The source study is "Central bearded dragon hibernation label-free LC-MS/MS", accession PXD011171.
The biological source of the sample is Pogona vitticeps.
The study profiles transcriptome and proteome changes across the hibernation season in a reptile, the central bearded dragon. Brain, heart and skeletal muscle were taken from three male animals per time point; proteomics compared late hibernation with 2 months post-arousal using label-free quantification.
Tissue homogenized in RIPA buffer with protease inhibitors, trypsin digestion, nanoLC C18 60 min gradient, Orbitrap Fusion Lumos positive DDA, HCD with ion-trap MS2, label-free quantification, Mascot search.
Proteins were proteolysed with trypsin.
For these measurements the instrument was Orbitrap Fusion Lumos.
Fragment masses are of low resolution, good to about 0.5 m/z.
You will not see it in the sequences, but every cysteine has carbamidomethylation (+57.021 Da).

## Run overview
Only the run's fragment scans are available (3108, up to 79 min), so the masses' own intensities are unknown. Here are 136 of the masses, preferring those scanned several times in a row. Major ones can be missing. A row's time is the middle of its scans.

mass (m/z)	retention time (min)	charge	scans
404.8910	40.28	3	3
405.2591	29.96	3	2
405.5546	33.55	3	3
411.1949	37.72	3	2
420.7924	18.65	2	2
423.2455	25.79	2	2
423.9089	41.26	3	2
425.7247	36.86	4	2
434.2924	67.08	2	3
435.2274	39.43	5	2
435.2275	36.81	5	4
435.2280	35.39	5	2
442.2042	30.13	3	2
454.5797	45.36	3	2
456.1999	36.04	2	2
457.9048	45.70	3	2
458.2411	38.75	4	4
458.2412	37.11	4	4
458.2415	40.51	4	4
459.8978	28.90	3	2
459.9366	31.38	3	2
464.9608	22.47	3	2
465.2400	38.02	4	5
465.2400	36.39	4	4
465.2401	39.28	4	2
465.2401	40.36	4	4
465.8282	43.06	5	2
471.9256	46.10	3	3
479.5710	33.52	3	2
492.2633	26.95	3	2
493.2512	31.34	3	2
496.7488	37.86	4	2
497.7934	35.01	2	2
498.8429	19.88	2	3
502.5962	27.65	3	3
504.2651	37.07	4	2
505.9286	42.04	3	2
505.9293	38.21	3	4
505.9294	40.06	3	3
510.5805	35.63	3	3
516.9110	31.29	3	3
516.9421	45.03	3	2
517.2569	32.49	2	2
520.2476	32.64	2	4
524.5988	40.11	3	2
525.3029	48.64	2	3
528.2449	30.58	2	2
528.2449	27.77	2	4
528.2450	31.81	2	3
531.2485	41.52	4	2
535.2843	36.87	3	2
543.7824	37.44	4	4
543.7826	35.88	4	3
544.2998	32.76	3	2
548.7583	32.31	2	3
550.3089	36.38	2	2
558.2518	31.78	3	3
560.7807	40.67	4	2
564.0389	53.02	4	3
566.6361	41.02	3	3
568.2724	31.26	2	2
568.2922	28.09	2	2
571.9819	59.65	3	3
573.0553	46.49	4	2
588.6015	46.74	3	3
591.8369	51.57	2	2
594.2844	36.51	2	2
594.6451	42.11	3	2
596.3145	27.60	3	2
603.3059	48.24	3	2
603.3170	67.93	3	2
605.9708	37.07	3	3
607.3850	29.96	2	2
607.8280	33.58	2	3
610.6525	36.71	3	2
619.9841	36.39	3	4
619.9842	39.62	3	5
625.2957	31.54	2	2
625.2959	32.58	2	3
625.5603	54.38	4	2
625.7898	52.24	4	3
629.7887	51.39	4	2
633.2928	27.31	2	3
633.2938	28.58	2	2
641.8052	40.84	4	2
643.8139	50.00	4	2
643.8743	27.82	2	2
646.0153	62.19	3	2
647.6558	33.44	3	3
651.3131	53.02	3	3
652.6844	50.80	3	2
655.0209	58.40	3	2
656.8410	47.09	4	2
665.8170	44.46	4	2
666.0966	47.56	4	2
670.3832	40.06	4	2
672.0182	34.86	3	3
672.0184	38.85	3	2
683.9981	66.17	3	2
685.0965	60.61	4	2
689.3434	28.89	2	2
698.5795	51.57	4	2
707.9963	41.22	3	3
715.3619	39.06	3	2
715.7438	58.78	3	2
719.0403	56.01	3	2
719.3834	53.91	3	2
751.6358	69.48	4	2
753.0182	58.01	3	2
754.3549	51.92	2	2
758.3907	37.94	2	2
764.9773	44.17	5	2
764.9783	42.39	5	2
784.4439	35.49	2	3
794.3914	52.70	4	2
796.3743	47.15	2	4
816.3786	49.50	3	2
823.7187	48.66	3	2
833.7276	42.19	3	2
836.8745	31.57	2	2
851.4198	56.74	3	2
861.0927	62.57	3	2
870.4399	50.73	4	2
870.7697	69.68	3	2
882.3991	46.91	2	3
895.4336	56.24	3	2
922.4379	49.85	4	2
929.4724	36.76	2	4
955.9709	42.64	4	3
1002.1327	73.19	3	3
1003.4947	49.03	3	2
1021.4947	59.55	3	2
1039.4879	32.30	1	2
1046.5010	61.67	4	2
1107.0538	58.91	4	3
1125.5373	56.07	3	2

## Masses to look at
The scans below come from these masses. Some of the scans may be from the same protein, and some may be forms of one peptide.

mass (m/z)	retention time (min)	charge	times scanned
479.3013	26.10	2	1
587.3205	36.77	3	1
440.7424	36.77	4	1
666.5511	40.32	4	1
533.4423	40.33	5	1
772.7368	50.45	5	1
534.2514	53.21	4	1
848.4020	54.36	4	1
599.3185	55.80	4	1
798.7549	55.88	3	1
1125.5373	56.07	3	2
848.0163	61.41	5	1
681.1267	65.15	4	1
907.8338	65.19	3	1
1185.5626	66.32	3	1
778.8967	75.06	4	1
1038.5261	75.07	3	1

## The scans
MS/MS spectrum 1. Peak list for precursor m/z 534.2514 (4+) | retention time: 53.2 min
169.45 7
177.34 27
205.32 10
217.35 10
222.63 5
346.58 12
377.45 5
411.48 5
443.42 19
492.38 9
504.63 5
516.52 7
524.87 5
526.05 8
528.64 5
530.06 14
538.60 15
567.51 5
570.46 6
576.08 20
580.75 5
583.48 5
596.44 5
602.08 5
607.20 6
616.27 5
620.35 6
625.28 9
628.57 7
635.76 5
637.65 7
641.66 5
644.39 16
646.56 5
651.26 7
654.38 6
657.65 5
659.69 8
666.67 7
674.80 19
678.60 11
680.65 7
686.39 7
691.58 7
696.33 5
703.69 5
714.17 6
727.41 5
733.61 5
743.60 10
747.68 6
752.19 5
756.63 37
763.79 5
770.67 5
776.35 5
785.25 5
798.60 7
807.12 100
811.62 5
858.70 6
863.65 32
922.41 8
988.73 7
Candidate: GFGFITYCRPEDAKDAMR (confidence 99%)
Source protein: Cold-inducible RNA-binding protein-like (LOC110081132, A0A6J0U042)
Peak labels: 205.32 [b4^2 or b2] | 346.58 [y6^2] | 492.38 [y4] | 530.06 [p-H2O^4] | 538.60 [y13^3] | 576.08 [y14^3] | 620.35 [y5] | 625.28 [y15^3] | 644.39 [y16^3] | 674.80 [y11^2] | 756.63 [y12^2] | 807.12 [y13^2] | 863.65 [y14^2]

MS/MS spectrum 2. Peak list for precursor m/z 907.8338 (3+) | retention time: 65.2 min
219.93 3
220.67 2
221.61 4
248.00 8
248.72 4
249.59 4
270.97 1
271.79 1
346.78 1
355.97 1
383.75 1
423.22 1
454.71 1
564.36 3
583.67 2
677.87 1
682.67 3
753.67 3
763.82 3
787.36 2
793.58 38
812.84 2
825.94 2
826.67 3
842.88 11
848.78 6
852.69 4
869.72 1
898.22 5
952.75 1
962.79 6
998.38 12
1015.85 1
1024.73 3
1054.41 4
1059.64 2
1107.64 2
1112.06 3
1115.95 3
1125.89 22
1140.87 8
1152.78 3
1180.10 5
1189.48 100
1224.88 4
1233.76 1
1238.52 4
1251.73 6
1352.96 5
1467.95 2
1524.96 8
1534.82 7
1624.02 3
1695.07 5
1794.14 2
Candidate: DMVPGDIAEVAVGDKVPADIRIISIK (confidence 98%)
Source protein: Calcium-transporting ATPase (ATP2A1, A0ABM5GSL3)
Peak labels: 812.84 [y15^2] | 842.88 [y7] | 1054.41 [y20^2] | 1112.06 [y21^2] | 1125.89 [y10] | 1224.88 [y11] | 1238.52 [y24^2] | 1352.96 [y12] | 1467.95 [y13] | 1524.96 [y14] | 1624.02 [y15] | 1695.07 [y16] | 1794.14 [y17]

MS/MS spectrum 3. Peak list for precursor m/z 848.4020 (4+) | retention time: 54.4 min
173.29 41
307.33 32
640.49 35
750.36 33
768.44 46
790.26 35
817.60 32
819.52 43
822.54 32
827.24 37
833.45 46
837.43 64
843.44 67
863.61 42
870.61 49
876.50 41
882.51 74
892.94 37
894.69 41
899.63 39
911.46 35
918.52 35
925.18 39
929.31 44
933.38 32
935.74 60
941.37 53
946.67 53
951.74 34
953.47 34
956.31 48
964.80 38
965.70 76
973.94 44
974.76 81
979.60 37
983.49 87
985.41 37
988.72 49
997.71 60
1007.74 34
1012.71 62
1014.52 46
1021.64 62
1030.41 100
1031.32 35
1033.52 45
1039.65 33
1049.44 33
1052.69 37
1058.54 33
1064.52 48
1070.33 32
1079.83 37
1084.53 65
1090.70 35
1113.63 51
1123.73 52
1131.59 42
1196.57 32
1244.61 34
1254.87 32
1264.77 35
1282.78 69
Candidate: SLPSVETLGCTSVICSDKTGTLTTNQM(ox)SVCK (confidence 90%)
Source protein: Calcium-transporting ATPase (ATP2A1, A0ABM5GSL3)
Peak labels: 173.29 [a2] | 307.33 [y2] | 640.49 [y5] | 768.44 [y6] | 882.51 [y7] | 973.94 [y17^2] | 983.49 [y8] | 1030.41 [y18^2] | 1064.52 [y29^3] | 1084.53 [y9] | 1123.73 [y20^2] | 1282.78 [y23^2]

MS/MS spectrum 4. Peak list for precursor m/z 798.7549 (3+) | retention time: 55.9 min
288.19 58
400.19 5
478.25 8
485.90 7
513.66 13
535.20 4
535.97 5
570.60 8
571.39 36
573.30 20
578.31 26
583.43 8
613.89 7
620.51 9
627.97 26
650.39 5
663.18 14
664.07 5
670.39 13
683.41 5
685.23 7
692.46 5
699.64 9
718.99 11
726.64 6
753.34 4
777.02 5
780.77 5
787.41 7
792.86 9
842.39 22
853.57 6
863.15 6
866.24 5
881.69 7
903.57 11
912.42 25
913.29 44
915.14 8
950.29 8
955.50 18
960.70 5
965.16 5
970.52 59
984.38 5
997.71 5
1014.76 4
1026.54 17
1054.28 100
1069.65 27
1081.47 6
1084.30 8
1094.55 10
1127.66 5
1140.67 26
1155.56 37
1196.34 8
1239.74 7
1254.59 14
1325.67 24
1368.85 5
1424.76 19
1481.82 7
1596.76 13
Candidate: ARDMVPGDIAEVAVGDKVPADIR (confidence 99%)
Source protein: Calcium-transporting ATPase (ATP2A1, A0ABM5GSL3)
Peak labels: 288.19 [y2] | 478.25 [b9^2] | 485.90 [y9^2] | 513.66 [b10^2] | 571.39 [y5] | 573.30 [b5] | 578.31 [b11^2] | 620.51 [y12^2] | 627.97 [b12^2] | 663.18 [b13^2] | 670.39 [y6 or b6] | 777.02 [y15^2] | 792.86 [p-H2O^3] | 842.39 [b8] | 903.57 [b18-H2O^2] | 912.42 [b18^2] | 955.50 [b9] | 970.52 [y9] | 1026.54 [b10 or y20^2] | 1054.28 [b21^2] | 1069.65 [y10] | 1084.30 [y21^2] | 1140.67 [y11] | 1155.56 [b11] | 1239.74 [y12] | 1254.59 [b12] | 1325.67 [b13] | 1368.85 [y13] | 1424.76 [b14] | 1481.82 [b15] | 1596.76 [b16]

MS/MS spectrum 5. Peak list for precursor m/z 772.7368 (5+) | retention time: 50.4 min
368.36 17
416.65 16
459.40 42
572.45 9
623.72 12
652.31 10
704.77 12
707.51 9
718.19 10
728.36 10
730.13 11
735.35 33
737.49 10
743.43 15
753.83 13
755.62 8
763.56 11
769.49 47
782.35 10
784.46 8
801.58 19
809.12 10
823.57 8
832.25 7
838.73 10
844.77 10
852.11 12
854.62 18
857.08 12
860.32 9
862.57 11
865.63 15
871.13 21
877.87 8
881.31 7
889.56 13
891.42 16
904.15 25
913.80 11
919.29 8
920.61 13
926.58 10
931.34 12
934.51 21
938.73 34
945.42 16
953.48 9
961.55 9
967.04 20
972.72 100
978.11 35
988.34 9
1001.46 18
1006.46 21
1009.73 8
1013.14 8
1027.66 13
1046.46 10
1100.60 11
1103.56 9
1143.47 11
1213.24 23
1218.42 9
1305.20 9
Candidate: CSGCRNPITGFGKGTNVVSHEGQSWHDYCFNCK (confidence 99%)
Source protein: Four and a half LIM domains protein 1 (FHL1, A0A6J0V5X6)
Peak labels: 368.36 [b6^2] | 416.65 [b7^2] | 572.45 [y8^2] | 728.36 [y5] | 735.35 [b6] | 769.49 [p-H2O^5] | 801.58 [y12^2] | 832.25 [b7] | 852.11 [y21^3] | 854.62 [b16^2] | 891.42 [y6] | 904.15 [b17^2] | 934.51 [y14^2] | 938.73 [y24^3] | 945.42 [b8] | 953.48 [b18^2] | 972.72 [y25^3] | 978.11 [y15^2] | 1006.46 [y7] | 1027.66 [y16^2] | 1046.46 [b9] | 1103.56 [b10] | 1143.47 [y8] | 1213.24 [y20^2]

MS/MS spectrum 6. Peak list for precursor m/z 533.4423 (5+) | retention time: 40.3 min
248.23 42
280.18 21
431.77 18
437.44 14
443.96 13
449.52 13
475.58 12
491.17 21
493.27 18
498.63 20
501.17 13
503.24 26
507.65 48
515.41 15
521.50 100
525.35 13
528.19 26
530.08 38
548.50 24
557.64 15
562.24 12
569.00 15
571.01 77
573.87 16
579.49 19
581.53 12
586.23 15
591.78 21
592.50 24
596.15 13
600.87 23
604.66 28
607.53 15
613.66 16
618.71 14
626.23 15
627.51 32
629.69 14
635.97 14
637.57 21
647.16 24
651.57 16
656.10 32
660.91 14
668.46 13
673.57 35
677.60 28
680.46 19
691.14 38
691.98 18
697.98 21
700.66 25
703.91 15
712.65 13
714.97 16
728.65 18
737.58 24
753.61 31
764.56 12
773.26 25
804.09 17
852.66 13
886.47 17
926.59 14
Candidate: CFEKFCANTCAECRKPIGADTK (confidence 99%)
Source protein: Four and a half LIM domains protein 1 (FHL1, A0A6J0V5X6)
Peak labels: 248.23 [y2] | 280.18 [a2] | 491.17 [y5] | 530.08 [p-H2O^5] | 673.57 [y12^2] | 753.61 [y13^2] | 804.09 [y14^2]

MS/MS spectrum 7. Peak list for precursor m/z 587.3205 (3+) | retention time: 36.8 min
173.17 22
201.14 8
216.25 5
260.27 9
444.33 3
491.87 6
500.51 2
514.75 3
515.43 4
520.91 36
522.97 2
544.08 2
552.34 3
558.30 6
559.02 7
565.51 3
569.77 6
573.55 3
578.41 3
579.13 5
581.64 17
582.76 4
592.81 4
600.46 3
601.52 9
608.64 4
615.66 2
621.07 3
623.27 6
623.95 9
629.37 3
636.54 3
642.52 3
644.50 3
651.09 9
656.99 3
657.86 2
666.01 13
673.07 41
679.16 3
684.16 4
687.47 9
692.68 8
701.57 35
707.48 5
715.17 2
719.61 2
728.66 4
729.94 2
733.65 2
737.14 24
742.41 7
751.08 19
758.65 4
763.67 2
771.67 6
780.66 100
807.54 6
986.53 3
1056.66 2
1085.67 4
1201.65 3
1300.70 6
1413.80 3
Candidate: SLSKVERANACNAVIK (confidence 99%)
Source protein: Calcium-transporting ATPase (ATP2A1, A0ABM5GSL3)
Peak labels: 173.17 [a2] | 201.14 [b2] | 260.27 [y2] | 515.43 [b5] | 520.91 [y14^3] | 559.02 [y10^2] | 581.64 [p-H2O^3] | 623.27 [y11^2] | 644.50 [b6] | 666.01 [b12^2] | 673.07 [y12^2] | 687.47 [y6-NH3] | 701.57 [b13^2] | 737.14 [y13^2] | 751.08 [b14^2] | 780.66 [y14^2] | 807.54 [b15^2] | 1056.66 [b10]

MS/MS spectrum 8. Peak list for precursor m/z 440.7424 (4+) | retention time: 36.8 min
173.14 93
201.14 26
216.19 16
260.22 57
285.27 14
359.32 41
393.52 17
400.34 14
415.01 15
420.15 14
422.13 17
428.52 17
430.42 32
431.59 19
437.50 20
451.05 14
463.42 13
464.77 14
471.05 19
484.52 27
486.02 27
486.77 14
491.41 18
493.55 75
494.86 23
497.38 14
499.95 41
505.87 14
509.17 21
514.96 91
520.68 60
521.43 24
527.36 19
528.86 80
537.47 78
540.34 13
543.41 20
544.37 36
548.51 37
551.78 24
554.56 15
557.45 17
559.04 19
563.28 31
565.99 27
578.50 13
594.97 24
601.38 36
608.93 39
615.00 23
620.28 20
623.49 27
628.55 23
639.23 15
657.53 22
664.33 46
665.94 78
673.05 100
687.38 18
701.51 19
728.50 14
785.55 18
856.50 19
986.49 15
Same neutral mass as scan 7, in a different charge state and at about the same time. Recurring here: that scan's b2, b12^2, b13^2, y2, y10^2, y11^2, y12^2 and y14^3.
Candidate: SLSKVERANACNAVIK (confidence 99%)
Source protein: Calcium-transporting ATPase (ATP2A1, A0ABM5GSL3)
Peak labels: 173.14 [a2] | 201.14 [b2] | 260.22 [y2] | 359.32 [y3] | 430.42 [y4] | 493.55 [b9^2] | 520.68 [y14^3] | 527.36 [y5-NH3] | 528.86 [b10^2] | 544.37 [y5] | 559.04 [y10^2] | 608.93 [b11^2] | 623.49 [y11^2] | 665.94 [b12^2] | 673.05 [y12^2] | 687.38 [y6-NH3] | 701.51 [b13^2]

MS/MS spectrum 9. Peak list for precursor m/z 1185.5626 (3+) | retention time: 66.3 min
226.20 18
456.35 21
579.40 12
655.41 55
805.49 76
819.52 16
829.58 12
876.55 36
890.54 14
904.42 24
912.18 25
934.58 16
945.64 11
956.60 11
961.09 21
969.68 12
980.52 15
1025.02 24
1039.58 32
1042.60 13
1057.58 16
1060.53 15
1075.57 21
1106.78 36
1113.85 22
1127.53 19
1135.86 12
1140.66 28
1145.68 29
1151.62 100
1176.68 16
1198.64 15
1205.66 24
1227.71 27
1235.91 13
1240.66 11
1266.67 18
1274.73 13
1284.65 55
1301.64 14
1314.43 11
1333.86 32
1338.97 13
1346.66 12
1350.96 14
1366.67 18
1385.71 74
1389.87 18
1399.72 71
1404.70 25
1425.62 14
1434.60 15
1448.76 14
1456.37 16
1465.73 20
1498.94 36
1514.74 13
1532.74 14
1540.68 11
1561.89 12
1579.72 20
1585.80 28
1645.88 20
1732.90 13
Candidate: MFVVDKVDGDVCTLNEFSITGSTYAPEGEVFK (confidence 99%)
Source protein: Calcium-transporting ATPase (ATP2A1, A0ABM5GSL3)
Peak labels: 579.40 [y5] | 805.49 [y7] | 819.52 [b7] | 876.55 [y8] | 912.18 [b16^2] | 934.58 [b8] | 1039.58 [y9] | 1106.78 [b10] | 1140.66 [y10] | 1205.66 [b11] | 1227.71 [y11] | 1266.67 [y12-H2O] | 1284.65 [y12] | 1366.67 [b25-H2O^2] | 1385.71 [y13] | 1448.76 [b13-H2O] | 1498.94 [y14] | 1561.89 [b14-H2O] | 1579.72 [b14] | 1585.80 [y15] | 1732.90 [y16]

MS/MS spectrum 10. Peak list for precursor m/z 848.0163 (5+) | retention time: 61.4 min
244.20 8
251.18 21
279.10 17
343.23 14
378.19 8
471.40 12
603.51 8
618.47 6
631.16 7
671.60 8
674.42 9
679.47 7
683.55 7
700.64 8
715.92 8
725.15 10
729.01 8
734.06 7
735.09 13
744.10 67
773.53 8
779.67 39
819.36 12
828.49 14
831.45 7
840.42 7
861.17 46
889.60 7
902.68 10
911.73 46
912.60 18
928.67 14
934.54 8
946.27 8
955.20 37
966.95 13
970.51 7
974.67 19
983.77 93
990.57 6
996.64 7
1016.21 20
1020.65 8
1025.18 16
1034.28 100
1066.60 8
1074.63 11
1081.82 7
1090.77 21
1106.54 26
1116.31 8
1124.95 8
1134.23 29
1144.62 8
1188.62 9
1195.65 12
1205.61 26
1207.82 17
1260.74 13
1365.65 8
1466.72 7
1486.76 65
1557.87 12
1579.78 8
Compared with scan 9, the neutral mass is about 681.38 Da heavier. The peaks in common include that scan's b7, b8, b10, b11 and b14. Moved by the same mass: scan 9's y5 to 1260.74 (y11 here), y7 to 1486.76 (y13 here), y8 to 1557.87 (y14 here).
Candidate: MFVVDKVDGDVCTLNEFSITGSTYAPEGEVFKNDKPVK (confidence 99%)
Source protein: Calcium-transporting ATPase (ATP2A1, A0ABM5GSL3)
Peak labels: 251.18 [a2] | 279.10 [b2] | 343.23 [y3] | 378.19 [b3] | 471.40 [y4] | 603.51 [b11^2] | 734.06 [b13^2] | 744.10 [y13^2] | 779.67 [y14^2] | 819.36 [b7] | 828.49 [y7] | 861.17 [y15^2] | 911.73 [y16^2 or b16^2] | 934.54 [b8] | 955.20 [y17^2] | 983.77 [y18^2] | 1025.18 [y19-H2O^2] | 1034.28 [y19^2] | 1074.63 [y9] | 1090.77 [y20^2] | 1106.54 [b10] | 1134.23 [y21^2] | 1188.62 [b11-NH3] | 1205.61 [b11] | 1207.82 [y22^2] | 1260.74 [y11] | 1365.65 [b12] | 1466.72 [b13] | 1486.76 [y13] | 1557.87 [y14] | 1579.78 [b14]

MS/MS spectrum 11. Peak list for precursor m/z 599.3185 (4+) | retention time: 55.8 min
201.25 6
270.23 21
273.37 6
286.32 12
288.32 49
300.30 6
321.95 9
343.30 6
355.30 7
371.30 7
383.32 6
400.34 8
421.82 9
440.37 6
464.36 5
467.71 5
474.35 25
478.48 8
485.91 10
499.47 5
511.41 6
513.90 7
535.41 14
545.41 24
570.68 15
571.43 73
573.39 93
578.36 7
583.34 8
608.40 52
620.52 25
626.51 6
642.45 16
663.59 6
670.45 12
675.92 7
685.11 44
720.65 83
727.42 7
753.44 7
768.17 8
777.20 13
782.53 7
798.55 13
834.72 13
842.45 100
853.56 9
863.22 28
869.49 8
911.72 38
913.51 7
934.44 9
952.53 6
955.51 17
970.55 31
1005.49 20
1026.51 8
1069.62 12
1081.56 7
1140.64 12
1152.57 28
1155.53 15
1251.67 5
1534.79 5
Same neutral mass as scan 4, in a different charge state and at about the same time. The peaks in common include that scan's y2, y5, y9, y9^2, y10, y11, y12^2 and y15^2.
Candidate: ARDMVPGDIAEVAVGDKVPADIR (confidence 99%)
Source protein: Calcium-transporting ATPase (ATP2A1, A0ABM5GSL3)
Peak labels: 270.23 [y2-H2O] | 286.32 [y5^2] | 288.32 [y2] | 343.30 [b3] | 421.82 [b8^2] | 474.35 [y4] | 478.48 [b9^2] | 485.91 [y9^2] | 513.90 [b10^2] | 535.41 [y10^2] | 545.41 [a5] | 571.43 [y5] | 573.39 [b5] | 578.36 [b11^2] | 608.40 [y18^3] | 620.52 [y12^2] | 642.45 [a6] | 663.59 [b13^2] | 670.45 [y6 or b6] | 675.92 [y13-H2O^2] | 685.11 [y13^2] | 720.65 [y14^2] | 727.42 [b7] | 768.17 [y15-H2O^2] | 777.20 [y15^2] | 798.55 [y7] | 834.72 [y16^2] | 842.45 [b8] | 863.22 [y17^2 or b17^2] | 911.72 [y18^2] | 913.51 [y8] | 955.51 [b9] | 970.55 [y9] | 1069.62 [y10] | 1140.64 [y11] | 1155.53 [b11]

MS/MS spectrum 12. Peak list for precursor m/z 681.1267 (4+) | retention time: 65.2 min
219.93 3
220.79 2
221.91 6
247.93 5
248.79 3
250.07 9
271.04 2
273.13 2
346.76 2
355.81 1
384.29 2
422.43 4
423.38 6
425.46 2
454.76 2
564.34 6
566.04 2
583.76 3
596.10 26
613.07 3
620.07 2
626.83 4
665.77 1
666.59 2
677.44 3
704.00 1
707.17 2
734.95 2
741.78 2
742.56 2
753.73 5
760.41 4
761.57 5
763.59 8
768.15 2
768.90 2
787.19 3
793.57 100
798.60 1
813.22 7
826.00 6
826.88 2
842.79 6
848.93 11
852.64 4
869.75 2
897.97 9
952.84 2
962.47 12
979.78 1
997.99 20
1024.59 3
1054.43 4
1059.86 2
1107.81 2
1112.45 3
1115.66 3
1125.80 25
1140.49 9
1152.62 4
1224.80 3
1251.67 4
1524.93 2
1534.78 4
Same neutral mass as scan 2, in a different charge state and at about the same time. The peaks in common include scan 2's y10, y11, y14 and y20^2.
Candidate: DMVPGDIAEVAVGDKVPADIRIISIK (confidence 99%)
Source protein: Calcium-transporting ATPase (ATP2A1, A0ABM5GSL3)
Peak labels: 613.07 [y11^2] | 826.00 [y24^3] | 897.97 [y17^2] | 962.47 [y18^2] | 997.99 [y19^2] | 1054.43 [y20^2] | 1125.80 [y10] | 1140.49 [y22^2] | 1224.80 [y11] | 1524.93 [y14]

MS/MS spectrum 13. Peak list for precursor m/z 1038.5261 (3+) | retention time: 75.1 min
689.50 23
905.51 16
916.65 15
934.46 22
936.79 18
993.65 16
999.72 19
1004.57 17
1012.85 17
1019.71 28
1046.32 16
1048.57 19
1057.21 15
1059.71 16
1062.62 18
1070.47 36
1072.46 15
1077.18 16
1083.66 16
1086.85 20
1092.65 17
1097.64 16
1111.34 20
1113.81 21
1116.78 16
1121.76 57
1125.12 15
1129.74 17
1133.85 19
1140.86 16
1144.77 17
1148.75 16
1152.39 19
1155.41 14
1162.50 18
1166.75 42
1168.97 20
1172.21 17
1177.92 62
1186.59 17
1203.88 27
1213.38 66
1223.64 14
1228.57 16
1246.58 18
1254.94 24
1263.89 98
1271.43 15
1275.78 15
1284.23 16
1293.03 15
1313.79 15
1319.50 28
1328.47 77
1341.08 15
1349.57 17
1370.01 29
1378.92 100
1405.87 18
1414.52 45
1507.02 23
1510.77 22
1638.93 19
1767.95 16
Candidate: VGEATETALTCLVEKMNVFNTDVRSLSK at M+1 (confidence 98%)
Source protein: Calcium-transporting ATPase (ATP2A1, A0ABM5GSL3)
Peak labels: 689.50 [y6] | 905.51 [y8] | 1019.71 [y9] | 1070.47 [y18^2] | 1148.75 [y10-H2O] | 1155.41 [b21^2] | 1166.75 [y10] | 1177.92 [y20^2] | 1203.88 [b22-H2O^2] | 1213.38 [y21^2] | 1246.58 [b12] | 1254.94 [y22-H2O^2] | 1263.89 [y22^2] | 1328.47 [y23^2] | 1378.92 [y24^2] | 1414.52 [y25^2] | 1510.77 [y13] | 1638.93 [y14] | 1767.95 [y15]

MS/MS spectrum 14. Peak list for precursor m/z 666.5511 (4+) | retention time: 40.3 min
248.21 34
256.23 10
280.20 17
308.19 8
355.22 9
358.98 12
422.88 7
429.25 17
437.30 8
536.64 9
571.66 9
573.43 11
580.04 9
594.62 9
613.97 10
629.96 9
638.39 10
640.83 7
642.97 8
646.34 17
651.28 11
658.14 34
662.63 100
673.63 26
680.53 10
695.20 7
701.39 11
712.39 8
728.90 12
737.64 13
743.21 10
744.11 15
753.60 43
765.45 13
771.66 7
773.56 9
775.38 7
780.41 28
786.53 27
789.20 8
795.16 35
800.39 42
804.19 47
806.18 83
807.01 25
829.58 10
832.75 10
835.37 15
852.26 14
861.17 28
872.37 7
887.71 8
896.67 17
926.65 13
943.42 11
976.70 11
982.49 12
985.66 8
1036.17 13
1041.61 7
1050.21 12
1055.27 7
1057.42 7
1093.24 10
The same neutral mass as scan 6, at another charge and at about the same time. The peaks in common include that scan's y2, y12^2, y13^2 and y14^2.
Candidate: CFEKFCANTCAECRKPIGADTK (confidence 99%)
Source protein: Four and a half LIM domains protein 1 (FHL1, A0A6J0V5X6)
Peak labels: 248.21 [y2] | 280.20 [a2] | 308.19 [b2] | 573.43 [y10^2] | 580.04 [b9^2] | 673.63 [y12^2] | 701.39 [y7] | 712.39 [b5] | 743.21 [y19^3] | 753.60 [y13^2] | 804.19 [y14^2] | 806.18 [b20^3] | 829.58 [y8] | 835.37 [y21^3] | 861.17 [y15^2] | 872.37 [b6] | 896.67 [y16^2] | 943.42 [b7] | 976.70 [y17^2] | 985.66 [y9] | 1050.21 [y18^2] | 1057.42 [b8]

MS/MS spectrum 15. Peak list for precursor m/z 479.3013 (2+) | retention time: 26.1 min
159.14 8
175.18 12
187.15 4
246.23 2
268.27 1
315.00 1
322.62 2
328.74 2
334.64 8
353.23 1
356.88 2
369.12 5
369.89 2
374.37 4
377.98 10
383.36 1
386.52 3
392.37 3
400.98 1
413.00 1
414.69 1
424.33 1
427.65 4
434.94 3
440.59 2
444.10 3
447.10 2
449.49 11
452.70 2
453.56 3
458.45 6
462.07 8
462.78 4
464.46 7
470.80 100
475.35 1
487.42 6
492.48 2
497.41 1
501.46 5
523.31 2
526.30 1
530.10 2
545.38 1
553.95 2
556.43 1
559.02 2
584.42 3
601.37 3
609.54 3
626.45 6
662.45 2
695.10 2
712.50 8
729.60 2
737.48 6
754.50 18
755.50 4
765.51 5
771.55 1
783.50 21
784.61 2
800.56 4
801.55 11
Candidate: SVQRIKAR (confidence 85%)
Source protein: Calcium-transporting ATPase (ATP2A1, A0ABM5GSL3)
Peak labels: 159.14 [a2] | 175.18 [y1] | 187.15 [b2] | 246.23 [y2] | 374.37 [y3] | 487.42 [y4] | 584.42 [b5] | 626.45 [y5-NH3] | 712.50 [b6] | 754.50 [y6-NH3] | 765.51 [b7-H2O] | 783.50 [b7] | 784.61 [b7 M+1]

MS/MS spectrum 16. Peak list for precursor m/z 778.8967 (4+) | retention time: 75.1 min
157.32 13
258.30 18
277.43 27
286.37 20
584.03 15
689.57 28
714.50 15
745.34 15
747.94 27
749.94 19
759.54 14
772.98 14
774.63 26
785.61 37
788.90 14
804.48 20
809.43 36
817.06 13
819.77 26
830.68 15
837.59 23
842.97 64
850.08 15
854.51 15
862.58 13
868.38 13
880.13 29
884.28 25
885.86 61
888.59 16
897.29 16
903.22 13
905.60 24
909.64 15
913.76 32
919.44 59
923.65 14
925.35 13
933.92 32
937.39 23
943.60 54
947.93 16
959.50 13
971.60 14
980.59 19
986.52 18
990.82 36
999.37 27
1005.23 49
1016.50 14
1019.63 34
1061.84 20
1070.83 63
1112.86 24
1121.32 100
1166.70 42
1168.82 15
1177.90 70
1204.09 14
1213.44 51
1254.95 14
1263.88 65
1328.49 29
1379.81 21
Candidate: VGEATETALTCLVEKMNVFNTDVRSLSK (confidence 99%)
Source protein: Calcium-transporting ATPase (ATP2A1, A0ABM5GSL3)
Peak labels: 157.32 [b2] | 258.30 [a3] | 286.37 [b3] | 584.03 [y10^2] | 689.57 [y6] | 714.50 [y18^3] | 747.94 [y19^3] | 759.54 [b8] | 774.63 [p-H2O^4] | 785.61 [y20^3] | 804.48 [y7] | 809.43 [y21^3] | 842.97 [y22^3] | 854.51 [b9-H2O] | 885.86 [y23^3] | 905.60 [y8] | 933.92 [y16^2] | 943.60 [y25^3] | 986.52 [y26^3] | 990.82 [y17^2] | 1005.23 [y27^3] | 1019.63 [y9] | 1061.84 [y18-H2O^2] | 1070.83 [y18^2] | 1121.32 [y19^2] | 1166.70 [y10] | 1168.82 [y20-H2O^2] | 1177.90 [y20^2] | 1213.44 [y21^2] | 1254.95 [y22-H2O^2] | 1263.88 [y22^2] | 1328.49 [y23^2] | 1379.81 [y12]

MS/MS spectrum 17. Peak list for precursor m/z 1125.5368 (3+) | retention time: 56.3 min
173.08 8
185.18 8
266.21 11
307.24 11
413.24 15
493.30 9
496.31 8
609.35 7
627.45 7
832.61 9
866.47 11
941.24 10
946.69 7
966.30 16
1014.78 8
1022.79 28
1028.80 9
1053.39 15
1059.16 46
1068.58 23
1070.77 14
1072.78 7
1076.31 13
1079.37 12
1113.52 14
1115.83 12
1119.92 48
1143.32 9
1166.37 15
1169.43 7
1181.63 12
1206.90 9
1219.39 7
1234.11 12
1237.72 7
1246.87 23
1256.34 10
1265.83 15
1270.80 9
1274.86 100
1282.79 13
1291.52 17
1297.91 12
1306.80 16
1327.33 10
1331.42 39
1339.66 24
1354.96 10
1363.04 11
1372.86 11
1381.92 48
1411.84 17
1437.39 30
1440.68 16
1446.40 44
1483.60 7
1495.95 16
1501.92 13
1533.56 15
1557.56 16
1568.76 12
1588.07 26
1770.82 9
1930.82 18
Relative to scan 3, the neutral mass is about 15.99 Da lighter. Moved by the same mass, divided by the ion's charge: that scan's y9 to 1068.58, y17^2 to 966.30, y18^2 to 1022.79, y20^2 to 1115.83, y23^2 to 1274.86.
Candidate: SLPSVETLGCTSVICSDKTGTLTTNQMSVCK (confidence 99%)
Source protein: Calcium-transporting ATPase (ATP2A1, A0ABM5GSL3)
Peak labels: 173.08 [a2] | 307.24 [y2 or b6^2] | 493.30 [y4] | 866.47 [y7 or b9-H2O] | 966.30 [y17^2] | 1022.79 [y18^2] | 1059.16 [y29^3] | 1068.58 [y9] | 1115.83 [y20^2] | 1119.92 [p-H2O^3] | 1166.37 [y21^2] | 1181.63 [y10] | 1274.86 [y23^2] | 1282.79 [y11] | 1331.42 [y24^2] | 1339.66 [y12] | 1372.86 [y25-H2O^2] | 1381.92 [y25^2] | 1437.39 [y26-H2O^2] | 1440.68 [y13] | 1446.40 [y26^2] | 1495.95 [y27^2] | 1568.76 [y14] | 1588.07 [y29^2] | 1770.82 [y16] | 1930.82 [y17]

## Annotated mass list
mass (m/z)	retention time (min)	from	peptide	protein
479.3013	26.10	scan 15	SVQRIKAR	ATP2A1
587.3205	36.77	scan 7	SLSKVERANACNAVIK	ATP2A1
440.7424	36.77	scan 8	SLSKVERANACNAVIK	ATP2A1
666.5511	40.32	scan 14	CFEKFCANTCAECRKPIGADTK	FHL1
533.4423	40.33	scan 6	CFEKFCANTCAECRKPIGADTK	FHL1
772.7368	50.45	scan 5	CSGCRNPITGFGKGTNVVSHEGQSWHDYCFNCK	FHL1
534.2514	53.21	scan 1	GFGFITYCRPEDAKDAMR	Cold-inducible RNA-binding protein-like (A0A6J0U042)
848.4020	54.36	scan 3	SLPSVETLGCTSVICSDKTGTLTTNQM(ox)SVCK	ATP2A1
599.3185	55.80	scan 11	ARDMVPGDIAEVAVGDKVPADIR	ATP2A1
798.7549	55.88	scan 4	ARDMVPGDIAEVAVGDKVPADIR	ATP2A1
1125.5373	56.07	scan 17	SLPSVETLGCTSVICSDKTGTLTTNQMSVCK	ATP2A1
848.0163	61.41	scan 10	MFVVDKVDGDVCTLNEFSITGSTYAPEGEVFKNDKPVK	ATP2A1
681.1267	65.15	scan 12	DMVPGDIAEVAVGDKVPADIRIISIK	ATP2A1
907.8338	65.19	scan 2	DMVPGDIAEVAVGDKVPADIRIISIK	ATP2A1
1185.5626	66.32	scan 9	MFVVDKVDGDVCTLNEFSITGSTYAPEGEVFK	ATP2A1
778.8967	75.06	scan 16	VGEATETALTCLVEKMNVFNTDVRSLSK	ATP2A1
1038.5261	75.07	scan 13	VGEATETALTCLVEKMNVFNTDVRSLSK at M+1	ATP2A1

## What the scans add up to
- Scans 2, 3, 4, 7, 8, 9, 10, 11, 12, 13, 15, 16 and 17: 8 peptides of Calcium-transporting ATPase (ATP2A1, A0ABM5GSL3). These scans cover residues 136-169, 335-403 and 437-476 of its 1002 residues.
- Scans 5, 6 and 14: 2 peptides of Four and a half LIM domains protein 1 (FHL1, A0A6J0V5X6). These scans cover residues 47-68 and 238-270 of its 297 residues.